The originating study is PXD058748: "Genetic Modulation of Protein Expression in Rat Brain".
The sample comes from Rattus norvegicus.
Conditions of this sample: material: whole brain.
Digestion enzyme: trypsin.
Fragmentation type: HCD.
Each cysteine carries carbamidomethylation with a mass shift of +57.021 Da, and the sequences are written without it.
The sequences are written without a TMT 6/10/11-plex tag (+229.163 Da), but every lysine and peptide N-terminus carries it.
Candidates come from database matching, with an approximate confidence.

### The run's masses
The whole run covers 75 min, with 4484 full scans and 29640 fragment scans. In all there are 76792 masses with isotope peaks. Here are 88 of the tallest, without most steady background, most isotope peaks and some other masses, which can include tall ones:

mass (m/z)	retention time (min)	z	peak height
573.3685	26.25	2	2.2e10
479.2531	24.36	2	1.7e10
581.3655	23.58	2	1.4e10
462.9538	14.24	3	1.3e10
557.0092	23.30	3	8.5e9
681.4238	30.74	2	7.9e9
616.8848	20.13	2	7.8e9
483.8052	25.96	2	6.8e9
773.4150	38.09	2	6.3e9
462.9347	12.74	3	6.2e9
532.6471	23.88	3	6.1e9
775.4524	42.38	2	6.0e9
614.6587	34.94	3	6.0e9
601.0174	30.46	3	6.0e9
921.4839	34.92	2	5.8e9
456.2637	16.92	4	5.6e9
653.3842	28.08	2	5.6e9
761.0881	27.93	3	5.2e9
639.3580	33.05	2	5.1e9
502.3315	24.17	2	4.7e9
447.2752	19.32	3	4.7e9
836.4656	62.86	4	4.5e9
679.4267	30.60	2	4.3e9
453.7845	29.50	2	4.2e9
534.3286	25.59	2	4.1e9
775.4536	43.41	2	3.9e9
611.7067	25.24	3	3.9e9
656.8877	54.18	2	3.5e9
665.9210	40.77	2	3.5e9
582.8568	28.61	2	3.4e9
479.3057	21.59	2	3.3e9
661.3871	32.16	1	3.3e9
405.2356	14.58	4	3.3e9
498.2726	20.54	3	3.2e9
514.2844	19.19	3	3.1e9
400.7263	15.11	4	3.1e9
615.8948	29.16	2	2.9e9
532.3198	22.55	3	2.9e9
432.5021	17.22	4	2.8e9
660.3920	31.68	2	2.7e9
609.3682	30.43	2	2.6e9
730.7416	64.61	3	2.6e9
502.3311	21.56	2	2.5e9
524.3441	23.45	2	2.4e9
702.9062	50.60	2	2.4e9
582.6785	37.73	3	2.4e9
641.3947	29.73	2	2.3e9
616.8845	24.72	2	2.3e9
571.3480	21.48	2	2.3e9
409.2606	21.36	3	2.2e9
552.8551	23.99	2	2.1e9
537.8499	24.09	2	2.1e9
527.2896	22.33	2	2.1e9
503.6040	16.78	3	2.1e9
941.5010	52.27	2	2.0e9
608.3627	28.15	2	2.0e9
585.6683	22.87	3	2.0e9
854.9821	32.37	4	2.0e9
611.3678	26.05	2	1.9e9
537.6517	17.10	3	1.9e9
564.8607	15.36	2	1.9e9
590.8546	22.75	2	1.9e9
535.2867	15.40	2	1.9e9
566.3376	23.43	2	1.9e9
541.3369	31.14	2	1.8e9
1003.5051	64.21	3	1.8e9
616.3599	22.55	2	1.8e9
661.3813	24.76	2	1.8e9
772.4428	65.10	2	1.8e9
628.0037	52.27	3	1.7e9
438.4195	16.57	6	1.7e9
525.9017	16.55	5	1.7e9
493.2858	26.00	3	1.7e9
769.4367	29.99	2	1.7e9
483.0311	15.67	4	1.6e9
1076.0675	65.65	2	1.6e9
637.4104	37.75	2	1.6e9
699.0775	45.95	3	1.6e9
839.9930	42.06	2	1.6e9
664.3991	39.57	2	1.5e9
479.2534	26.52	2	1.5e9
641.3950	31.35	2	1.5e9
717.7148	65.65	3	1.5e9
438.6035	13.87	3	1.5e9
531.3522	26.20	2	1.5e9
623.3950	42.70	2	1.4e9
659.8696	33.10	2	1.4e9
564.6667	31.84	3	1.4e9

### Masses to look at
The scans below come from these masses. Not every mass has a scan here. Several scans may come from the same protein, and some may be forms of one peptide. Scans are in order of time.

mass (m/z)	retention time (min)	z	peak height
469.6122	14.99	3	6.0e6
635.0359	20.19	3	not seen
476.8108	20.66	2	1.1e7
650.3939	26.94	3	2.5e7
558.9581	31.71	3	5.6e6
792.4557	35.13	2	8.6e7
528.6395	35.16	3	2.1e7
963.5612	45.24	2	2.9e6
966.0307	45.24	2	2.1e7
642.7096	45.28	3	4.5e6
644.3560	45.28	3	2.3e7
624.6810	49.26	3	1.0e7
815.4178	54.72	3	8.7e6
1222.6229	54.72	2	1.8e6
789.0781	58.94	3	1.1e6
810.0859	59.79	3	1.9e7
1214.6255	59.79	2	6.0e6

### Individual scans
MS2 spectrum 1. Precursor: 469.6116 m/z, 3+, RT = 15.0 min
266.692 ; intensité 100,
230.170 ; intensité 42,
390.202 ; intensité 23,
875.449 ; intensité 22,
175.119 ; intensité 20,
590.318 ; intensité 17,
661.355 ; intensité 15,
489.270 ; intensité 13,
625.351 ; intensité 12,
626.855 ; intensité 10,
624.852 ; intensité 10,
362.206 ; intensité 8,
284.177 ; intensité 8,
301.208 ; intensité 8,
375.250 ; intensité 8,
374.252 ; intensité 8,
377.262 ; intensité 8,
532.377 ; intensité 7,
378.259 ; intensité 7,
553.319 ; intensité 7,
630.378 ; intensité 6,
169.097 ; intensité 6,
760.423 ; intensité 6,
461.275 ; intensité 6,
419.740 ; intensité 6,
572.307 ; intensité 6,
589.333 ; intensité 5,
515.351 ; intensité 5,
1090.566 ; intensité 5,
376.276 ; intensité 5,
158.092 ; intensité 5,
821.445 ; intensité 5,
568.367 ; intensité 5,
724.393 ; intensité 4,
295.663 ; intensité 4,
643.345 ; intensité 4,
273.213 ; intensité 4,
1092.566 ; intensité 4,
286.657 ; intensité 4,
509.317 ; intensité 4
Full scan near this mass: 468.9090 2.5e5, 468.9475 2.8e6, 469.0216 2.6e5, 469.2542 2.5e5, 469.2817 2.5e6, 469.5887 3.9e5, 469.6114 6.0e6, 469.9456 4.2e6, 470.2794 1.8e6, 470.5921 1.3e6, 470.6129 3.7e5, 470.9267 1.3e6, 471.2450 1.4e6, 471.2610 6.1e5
Leading candidate: CVTAVDKR 0.99
What each peak is: y1 = 175.119, y2 = 532.377, y2^2+ = 266.692, y7^2+ = 509.317, b1 = 390.202, b2 = 489.270, b3 = 590.318, b4 = 661.355, b5 = 760.423, b6 = 875.449, y1-NH3 = 158.092, y2-NH3 = 515.351, y3-NH3 = 630.378, b3-H2O = 572.307, b4-H2O = 643.345, a1 = 362.206, a2 = 461.275, intact tag = 230.170

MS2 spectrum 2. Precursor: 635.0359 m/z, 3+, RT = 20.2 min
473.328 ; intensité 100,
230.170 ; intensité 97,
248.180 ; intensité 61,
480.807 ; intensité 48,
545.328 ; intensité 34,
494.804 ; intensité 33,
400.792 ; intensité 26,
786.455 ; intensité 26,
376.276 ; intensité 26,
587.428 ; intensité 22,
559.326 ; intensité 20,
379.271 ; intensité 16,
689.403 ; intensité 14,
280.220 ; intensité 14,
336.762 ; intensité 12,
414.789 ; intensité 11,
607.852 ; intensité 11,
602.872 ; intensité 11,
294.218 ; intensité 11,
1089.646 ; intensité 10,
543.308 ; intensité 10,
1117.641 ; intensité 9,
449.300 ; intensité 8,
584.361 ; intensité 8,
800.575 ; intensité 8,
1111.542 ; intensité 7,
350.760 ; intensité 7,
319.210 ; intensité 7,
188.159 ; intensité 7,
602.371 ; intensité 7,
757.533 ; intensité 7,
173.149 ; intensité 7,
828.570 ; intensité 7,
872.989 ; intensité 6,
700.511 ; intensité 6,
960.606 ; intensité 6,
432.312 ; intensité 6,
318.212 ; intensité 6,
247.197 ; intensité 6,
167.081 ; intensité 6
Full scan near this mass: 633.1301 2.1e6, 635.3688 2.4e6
Leading candidate: KIGACEPSEPK 0.99
What each peak is: y1 = 376.276, y2 = 473.328, y3 = 602.371, y4 = 689.403, y5 = 786.455, b1 = 587.428, b1^2+ = 294.218, b2 = 700.511, b2^2+ = 350.760, b3 = 757.533, b3^2+ = 379.271, b4 = 828.570, b4^2+ = 414.789, b5^2+ = 494.804, b6 = 1117.641, b6^2+ = 559.326, b7^2+ = 607.852, y3-H2O = 584.361, a4 = 800.575, a6 = 1089.646, intact tag = 230.170

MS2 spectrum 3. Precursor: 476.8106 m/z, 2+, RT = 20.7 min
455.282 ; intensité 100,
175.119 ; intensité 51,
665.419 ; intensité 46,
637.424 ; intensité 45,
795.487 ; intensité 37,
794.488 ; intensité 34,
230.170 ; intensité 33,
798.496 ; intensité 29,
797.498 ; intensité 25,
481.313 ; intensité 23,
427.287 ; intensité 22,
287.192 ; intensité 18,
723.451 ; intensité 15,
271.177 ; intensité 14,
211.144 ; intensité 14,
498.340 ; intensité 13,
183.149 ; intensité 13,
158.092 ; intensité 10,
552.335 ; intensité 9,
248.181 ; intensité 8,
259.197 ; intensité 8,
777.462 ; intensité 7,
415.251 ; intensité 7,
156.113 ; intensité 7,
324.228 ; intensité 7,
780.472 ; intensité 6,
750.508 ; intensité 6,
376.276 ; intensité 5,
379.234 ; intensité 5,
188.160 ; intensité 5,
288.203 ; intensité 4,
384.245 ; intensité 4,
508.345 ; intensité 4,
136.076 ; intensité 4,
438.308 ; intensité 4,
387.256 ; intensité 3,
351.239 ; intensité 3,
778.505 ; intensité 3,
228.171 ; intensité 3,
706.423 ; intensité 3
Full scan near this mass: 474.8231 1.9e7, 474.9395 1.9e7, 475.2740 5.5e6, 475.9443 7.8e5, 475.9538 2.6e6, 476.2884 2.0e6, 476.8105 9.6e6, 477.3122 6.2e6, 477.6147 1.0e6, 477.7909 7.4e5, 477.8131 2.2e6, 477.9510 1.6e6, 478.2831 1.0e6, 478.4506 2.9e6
Leading candidate: GPAPLIR 0.99
What each peak is: y1 = 175.119, y2 = 288.203, y4 = 498.340, b1 = 287.192, b2 = 384.245, b3 = 455.282, b4 = 552.335, b5 = 665.419, b6 = 778.505, y1-NH3 = 158.092, y2-NH3 = 271.177, y4-NH3 = 481.313, a1 = 259.197, a3 = 427.287, a5 = 637.424, a6 = 750.508, int(PL-CO) = 183.149, int(PL) = 211.144, int(PLI) = 324.228, int(PAPL) = 379.234, intact tag = 230.170

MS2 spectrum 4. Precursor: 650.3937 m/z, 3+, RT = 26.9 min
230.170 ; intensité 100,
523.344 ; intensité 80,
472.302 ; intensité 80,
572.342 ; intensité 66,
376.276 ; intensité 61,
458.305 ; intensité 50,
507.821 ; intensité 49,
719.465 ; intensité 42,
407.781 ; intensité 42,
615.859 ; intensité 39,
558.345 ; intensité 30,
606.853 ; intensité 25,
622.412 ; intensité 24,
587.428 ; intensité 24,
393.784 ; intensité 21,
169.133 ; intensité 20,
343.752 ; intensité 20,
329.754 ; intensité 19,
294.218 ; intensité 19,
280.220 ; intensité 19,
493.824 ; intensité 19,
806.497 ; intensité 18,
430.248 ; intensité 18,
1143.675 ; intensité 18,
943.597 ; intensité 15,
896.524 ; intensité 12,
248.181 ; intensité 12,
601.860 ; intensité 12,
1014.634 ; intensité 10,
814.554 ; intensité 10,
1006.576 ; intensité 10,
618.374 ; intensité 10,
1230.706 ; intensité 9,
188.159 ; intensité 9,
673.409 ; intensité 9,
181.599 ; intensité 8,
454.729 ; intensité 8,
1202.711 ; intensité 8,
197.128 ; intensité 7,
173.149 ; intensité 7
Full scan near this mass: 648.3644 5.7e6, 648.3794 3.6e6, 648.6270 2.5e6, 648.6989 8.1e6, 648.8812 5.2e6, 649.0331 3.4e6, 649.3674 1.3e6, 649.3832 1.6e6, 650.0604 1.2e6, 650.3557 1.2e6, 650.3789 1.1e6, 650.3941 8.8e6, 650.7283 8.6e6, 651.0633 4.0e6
Leading candidate: KVQEAESPVFK 0.99
What each peak is: y1 = 376.276, y2 = 523.344, y3 = 622.412, y4 = 719.465, y5 = 806.497, y7 = 1006.576, b1 = 587.428, b1^2+ = 294.218, b2^2+ = 343.752, b3 = 814.554, b3^2+ = 407.781, b4 = 943.597, b4^2+ = 472.302, b5 = 1014.634, b5^2+ = 507.821, b6 = 1143.675, b6^2+ = 572.342, b7 = 1230.706, b7^2+ = 615.859, b7-H2O^2+ = 606.853, a7 = 1202.711, int(PV-CO) = 169.133, int(PV) = 197.128, intact tag = 230.170

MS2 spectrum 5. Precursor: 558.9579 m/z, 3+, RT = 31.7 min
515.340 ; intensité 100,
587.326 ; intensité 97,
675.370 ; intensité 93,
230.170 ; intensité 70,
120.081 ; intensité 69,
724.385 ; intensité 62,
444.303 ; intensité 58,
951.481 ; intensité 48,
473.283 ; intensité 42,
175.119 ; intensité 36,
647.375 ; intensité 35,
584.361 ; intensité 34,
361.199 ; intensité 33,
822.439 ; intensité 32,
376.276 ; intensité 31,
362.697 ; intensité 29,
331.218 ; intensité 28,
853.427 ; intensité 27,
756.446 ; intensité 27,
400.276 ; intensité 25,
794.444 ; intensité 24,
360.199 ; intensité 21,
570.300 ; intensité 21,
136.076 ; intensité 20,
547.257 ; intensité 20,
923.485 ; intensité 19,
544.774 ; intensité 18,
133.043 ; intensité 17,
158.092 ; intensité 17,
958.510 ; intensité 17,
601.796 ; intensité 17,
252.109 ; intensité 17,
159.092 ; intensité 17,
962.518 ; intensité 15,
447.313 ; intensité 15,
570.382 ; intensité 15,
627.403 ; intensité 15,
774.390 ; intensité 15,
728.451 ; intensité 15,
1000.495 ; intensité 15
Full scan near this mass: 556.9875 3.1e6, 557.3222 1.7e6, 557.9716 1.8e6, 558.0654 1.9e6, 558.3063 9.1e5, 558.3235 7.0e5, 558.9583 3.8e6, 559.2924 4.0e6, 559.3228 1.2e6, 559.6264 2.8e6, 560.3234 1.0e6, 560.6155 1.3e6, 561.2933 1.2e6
Leading candidate: TLACFEHNLQGR 0.99
What each peak is: y1 = 175.119, y3 = 360.199, y4 = 473.283, y5 = 587.326, y6 = 724.385, y6^2+ = 362.697, y7 = 853.427, y8 = 1000.495, b1 = 331.218, b2 = 444.303, b3 = 515.340, b4 = 675.370, b5 = 822.439, b6 = 951.481, b7^2+ = 544.774, b8^2+ = 601.796, y1-NH3 = 158.092, y5-NH3 = 570.300, a4 = 647.375, a5 = 794.444, a6 = 923.485, int(HN) = 252.109, Imm-F = 120.081, Imm-C(cam) = 133.043, intact tag = 230.170

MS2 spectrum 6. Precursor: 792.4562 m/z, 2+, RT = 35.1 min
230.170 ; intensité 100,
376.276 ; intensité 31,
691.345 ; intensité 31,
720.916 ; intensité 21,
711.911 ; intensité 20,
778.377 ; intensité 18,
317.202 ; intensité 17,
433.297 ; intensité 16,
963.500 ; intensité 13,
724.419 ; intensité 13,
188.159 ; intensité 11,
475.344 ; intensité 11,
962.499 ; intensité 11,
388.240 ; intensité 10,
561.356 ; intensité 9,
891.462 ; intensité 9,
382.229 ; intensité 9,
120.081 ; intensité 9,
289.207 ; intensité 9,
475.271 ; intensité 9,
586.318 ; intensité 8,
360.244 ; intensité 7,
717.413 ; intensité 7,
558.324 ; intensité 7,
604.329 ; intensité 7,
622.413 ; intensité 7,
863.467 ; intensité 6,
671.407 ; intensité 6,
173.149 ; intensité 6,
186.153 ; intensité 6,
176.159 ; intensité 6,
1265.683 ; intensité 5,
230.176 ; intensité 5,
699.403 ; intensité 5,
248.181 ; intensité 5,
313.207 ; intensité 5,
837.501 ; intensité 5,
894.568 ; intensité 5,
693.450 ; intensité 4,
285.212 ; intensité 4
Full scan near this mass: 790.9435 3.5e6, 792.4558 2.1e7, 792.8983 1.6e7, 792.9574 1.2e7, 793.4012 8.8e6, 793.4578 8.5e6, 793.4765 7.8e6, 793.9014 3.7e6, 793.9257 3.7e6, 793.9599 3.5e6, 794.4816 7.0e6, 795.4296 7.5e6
Leading candidate: SASTDSLAFVK 0.99
What each peak is: y1 = 376.276, y2 = 475.344, y3 = 622.413, y4 = 693.450, b1 = 317.202, b2 = 388.240, b3 = 475.271, b5 = 691.345, b6 = 778.377, b7 = 891.462, b8 = 962.499, a1 = 289.207, a2 = 360.244, a7 = 863.467, Imm-F = 120.081, intact tag = 230.170

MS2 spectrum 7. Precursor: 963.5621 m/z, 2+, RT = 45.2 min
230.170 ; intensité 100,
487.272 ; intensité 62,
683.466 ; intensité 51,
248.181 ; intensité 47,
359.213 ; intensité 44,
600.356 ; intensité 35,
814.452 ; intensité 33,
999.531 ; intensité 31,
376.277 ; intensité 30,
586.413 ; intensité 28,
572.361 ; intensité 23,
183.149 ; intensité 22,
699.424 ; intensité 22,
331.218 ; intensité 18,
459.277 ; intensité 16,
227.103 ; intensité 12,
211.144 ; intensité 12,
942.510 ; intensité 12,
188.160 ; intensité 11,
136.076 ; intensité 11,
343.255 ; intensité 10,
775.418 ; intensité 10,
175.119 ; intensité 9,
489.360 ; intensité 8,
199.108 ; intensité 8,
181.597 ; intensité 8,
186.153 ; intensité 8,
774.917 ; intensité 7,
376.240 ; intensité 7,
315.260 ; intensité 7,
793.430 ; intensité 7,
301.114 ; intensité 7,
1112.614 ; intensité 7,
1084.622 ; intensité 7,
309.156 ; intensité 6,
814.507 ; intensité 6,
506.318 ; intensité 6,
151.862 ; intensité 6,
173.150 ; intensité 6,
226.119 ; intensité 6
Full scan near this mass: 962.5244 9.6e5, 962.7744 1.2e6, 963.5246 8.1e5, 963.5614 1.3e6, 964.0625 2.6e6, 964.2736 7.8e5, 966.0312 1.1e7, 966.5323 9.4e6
Leading candidate: EQLVDQGIMPPLK 0.99
What each peak is: y1 = 376.277, y2 = 489.360, y3 = 586.413, y4 = 683.466, y5 = 814.507, b1 = 359.213, b2 = 487.272, b3 = 600.356, b4 = 699.424, b5 = 814.452, b6 = 942.510, b7 = 999.531, b8 = 1112.614, a1 = 331.218, a2 = 459.277, a3 = 572.361, a8 = 1084.622, int(PL-CO) = 183.149, int(PL) = 211.144, int(DQG) = 301.114, intact tag = 230.170

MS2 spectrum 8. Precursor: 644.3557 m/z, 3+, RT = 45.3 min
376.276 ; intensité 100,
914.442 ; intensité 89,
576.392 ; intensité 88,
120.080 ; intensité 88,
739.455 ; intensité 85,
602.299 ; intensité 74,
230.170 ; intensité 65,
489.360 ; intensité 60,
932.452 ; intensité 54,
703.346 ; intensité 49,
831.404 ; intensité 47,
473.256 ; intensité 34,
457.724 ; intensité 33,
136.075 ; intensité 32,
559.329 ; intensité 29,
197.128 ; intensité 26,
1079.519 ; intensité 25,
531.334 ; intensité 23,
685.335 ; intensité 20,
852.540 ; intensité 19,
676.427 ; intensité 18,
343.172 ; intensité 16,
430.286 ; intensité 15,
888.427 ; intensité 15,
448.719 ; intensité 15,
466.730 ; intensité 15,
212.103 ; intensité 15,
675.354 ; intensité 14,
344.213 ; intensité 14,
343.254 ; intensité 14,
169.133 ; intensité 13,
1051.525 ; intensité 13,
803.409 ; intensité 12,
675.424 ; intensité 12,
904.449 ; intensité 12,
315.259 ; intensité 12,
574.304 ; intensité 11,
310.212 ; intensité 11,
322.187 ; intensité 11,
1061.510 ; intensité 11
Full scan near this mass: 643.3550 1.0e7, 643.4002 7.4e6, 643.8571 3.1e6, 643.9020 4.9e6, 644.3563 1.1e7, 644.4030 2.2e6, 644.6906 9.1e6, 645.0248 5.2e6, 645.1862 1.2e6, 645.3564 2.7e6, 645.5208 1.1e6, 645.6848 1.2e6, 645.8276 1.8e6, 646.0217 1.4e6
Leading candidate: NEETQTFIYSLK 0.99
What each peak is: y1 = 376.276, y2 = 489.360, y3 = 576.392, y4 = 739.455, y5 = 852.540, b1 = 344.213, b2 = 473.256, b3 = 602.299, b4 = 703.346, b5 = 831.404, b6 = 932.452, b7 = 1079.519, b4-H2O = 685.335, b6-H2O = 914.442, b7-H2O = 1061.510, a3 = 574.304, a4 = 675.354, a5 = 803.409, a7 = 1051.525, Imm-F = 120.080, Imm-Y = 136.075, intact tag = 230.170

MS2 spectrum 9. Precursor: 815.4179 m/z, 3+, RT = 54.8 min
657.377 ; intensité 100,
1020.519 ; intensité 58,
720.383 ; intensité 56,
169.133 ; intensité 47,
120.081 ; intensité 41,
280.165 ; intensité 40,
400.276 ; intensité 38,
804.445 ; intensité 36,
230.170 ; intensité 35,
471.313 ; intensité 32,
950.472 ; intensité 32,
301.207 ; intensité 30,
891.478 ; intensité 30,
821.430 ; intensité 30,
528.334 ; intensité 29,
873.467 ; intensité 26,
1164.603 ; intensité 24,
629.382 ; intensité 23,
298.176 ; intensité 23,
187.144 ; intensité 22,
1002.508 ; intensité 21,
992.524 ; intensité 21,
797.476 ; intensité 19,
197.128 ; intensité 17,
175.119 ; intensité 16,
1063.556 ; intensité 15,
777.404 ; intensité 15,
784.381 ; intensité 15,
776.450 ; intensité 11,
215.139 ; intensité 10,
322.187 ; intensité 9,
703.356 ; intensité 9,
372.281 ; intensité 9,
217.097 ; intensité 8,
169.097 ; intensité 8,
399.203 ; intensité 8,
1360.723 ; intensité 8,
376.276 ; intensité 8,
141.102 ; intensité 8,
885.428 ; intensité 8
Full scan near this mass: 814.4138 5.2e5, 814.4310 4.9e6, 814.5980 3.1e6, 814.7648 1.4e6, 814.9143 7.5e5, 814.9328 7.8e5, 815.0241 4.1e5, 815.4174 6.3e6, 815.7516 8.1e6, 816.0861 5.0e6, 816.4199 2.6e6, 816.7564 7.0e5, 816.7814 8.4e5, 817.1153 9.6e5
Leading candidate: AVAGEFSEPVTLETPAFM(ox)FR 0.99
What each peak is: y1 = 175.119, y2 = 322.187, y6 = 784.381, y7 = 885.428, b1 = 301.207, b2 = 400.276, b3 = 471.313, b4 = 528.334, b5 = 657.377, b6 = 804.445, b7 = 891.478, b8 = 1020.519, y6-CH4SO = 720.383, y7-CH4SO = 821.430, y8-CH4SO = 950.472, y9-CH4SO = 1063.556, y10-CH4SO = 1164.603, y12-CH4SO = 1360.723, b7-H2O = 873.467, b8-H2O = 1002.508, a2 = 372.281, a5 = 629.382, a6 = 776.450, a8 = 992.524, int(PA-CO) = 141.102, int(PA) = 169.097, int(PV-CO) = 169.133, int(TL-CO) = 187.144, int(PV) = 197.128, int(TL) = 215.139, int(PVT-H2O) = 280.165, int(PVT) = 298.176, Imm-F = 120.081, intact tag = 230.170

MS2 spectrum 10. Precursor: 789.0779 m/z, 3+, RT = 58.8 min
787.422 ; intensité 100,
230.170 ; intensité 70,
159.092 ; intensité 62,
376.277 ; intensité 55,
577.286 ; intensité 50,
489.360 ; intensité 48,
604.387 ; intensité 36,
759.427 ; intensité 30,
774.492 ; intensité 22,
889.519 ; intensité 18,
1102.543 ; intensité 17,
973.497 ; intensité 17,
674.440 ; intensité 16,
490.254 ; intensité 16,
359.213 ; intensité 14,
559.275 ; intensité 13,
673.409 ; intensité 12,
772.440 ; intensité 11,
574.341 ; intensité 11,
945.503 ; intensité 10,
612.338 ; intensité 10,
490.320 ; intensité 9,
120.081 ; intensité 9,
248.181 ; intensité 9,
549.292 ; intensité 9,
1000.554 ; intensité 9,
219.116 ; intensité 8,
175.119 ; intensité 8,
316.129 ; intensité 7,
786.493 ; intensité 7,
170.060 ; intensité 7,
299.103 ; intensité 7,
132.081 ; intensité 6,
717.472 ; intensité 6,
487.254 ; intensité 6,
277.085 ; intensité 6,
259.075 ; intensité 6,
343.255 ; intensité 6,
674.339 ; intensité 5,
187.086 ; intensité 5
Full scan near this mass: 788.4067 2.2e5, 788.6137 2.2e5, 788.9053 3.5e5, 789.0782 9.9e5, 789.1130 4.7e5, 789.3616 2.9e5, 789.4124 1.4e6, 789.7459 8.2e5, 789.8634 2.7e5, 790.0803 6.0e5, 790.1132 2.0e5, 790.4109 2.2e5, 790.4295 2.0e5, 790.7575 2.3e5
Leading candidate: EMSPLWEM(ox)VQDGIDLK 0.99
What each peak is: y1 = 376.277, y2 = 489.360, y3 = 604.387, y4 = 717.472, y5 = 774.492, y6 = 889.519, b1 = 359.213, b2 = 490.254, b3 = 577.286, b4 = 674.339, b5 = 787.422, b6 = 973.497, b7 = 1102.543, y7-NH3 = 1000.554, b3-H2O = 559.275, a3 = 549.292, a5 = 759.427, a6 = 945.503, int(EM(ox)-H2O) = 259.075, int(EM(ox)) = 277.085, int(WE) = 316.129, Imm-W = 159.092, intact tag = 230.170

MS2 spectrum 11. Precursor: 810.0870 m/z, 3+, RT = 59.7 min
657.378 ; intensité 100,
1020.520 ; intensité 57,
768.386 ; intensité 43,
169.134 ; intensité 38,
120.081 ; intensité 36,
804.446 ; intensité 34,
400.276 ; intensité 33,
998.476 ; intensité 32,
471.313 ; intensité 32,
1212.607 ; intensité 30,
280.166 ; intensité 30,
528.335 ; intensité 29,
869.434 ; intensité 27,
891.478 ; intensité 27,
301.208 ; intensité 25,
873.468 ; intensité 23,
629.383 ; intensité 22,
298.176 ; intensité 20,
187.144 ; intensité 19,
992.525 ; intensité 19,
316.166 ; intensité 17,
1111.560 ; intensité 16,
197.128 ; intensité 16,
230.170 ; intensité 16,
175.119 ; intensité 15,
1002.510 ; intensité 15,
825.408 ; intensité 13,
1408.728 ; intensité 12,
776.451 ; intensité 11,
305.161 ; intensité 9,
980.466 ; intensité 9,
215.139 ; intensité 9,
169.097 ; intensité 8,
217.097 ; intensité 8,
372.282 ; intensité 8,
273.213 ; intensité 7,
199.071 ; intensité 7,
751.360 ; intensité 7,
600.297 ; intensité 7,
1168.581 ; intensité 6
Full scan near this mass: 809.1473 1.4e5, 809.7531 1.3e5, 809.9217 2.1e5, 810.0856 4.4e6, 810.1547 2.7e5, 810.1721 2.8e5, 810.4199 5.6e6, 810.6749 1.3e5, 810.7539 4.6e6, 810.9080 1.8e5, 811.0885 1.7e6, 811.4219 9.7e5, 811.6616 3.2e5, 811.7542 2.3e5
Compared with scan 9, this peptide measures about 15.99 Da lighter. Shared peaks include that scan's b2, b3, b4, b5, b6, b7, b8 and y1. Shifted by that mass: that scan's y6 to 768.386, y7 to 869.434.
Leading candidate: AVAGEFSEPVTLETPAFMFR 0.99
What each peak is: y1 = 175.119, y4 = 600.297, y6 = 768.386, y7 = 869.434, y8 = 998.476, y9 = 1111.560, y10 = 1212.607, y12 = 1408.728, b1 = 301.208, b2 = 400.276, b3 = 471.313, b4 = 528.335, b5 = 657.378, b6 = 804.446, b7 = 891.478, b8 = 1020.520, y2-NH3 = 305.161, y6-NH3 = 751.360, y8-H2O = 980.466, b7-H2O = 873.468, b8-H2O = 1002.510, a1 = 273.213, a2 = 372.282, a5 = 629.383, a6 = 776.451, a8 = 992.525, int(PA) = 169.097, int(PV-CO) = 169.134, int(TL-CO) = 187.144, int(PV) = 197.128, int(TL) = 215.139, int(PVT-H2O) = 280.166, int(PVT) = 298.176, int(PAF) = 316.166, Imm-F = 120.081, intact tag = 230.170

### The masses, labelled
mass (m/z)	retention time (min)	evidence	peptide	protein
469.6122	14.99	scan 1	CVTAVDKR	Trio
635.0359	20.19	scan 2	KIGACEPSEPK	Dhx29
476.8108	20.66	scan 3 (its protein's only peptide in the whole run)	GPAPLIR	Dlgap1 (rests on one peptide)
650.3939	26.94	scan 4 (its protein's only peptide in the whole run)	KVQEAESPVFK	Slc20a2 (rests on one peptide)
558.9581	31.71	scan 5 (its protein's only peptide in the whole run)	TLACFEHNLQGR	Ostm1 (rests on one peptide)
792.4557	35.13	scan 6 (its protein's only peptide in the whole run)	SASTDSLAFVK	Crat (rests on one peptide)
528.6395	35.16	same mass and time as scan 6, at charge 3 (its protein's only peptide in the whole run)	SASTDSLAFVK	Crat (rests on one peptide)
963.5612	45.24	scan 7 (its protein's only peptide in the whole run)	EQLVDQGIMPPLK	Mrtfb (rests on one peptide)
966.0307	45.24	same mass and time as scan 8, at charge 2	NEETQTFIYSLK	Fsd1
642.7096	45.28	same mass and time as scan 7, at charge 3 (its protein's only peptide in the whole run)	EQLVDQGIMPPLK	Mrtfb (rests on one peptide)
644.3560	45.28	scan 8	NEETQTFIYSLK	Fsd1
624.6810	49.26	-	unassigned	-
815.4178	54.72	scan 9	AVAGEFSEPVTLETPAFM(ox)FR	Fsd1
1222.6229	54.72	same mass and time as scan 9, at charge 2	AVAGEFSEPVTLETPAFM(ox)FR	Fsd1
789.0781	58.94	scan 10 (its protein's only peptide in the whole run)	EMSPLWEM(ox)VQDGIDLK	Nfs1 (rests on one peptide)
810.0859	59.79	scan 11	AVAGEFSEPVTLETPAFMFR	Fsd1
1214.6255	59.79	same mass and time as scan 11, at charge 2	AVAGEFSEPVTLETPAFMFR	Fsd1

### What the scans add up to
- Scans 8, 9 and 11: 2 peptides of Fibronectin type III and SPRY domain-containing protein 1 (Fsd1, A0A9K3Y875). These scans cover residues 19-30 and 252-271 of its 496 residues.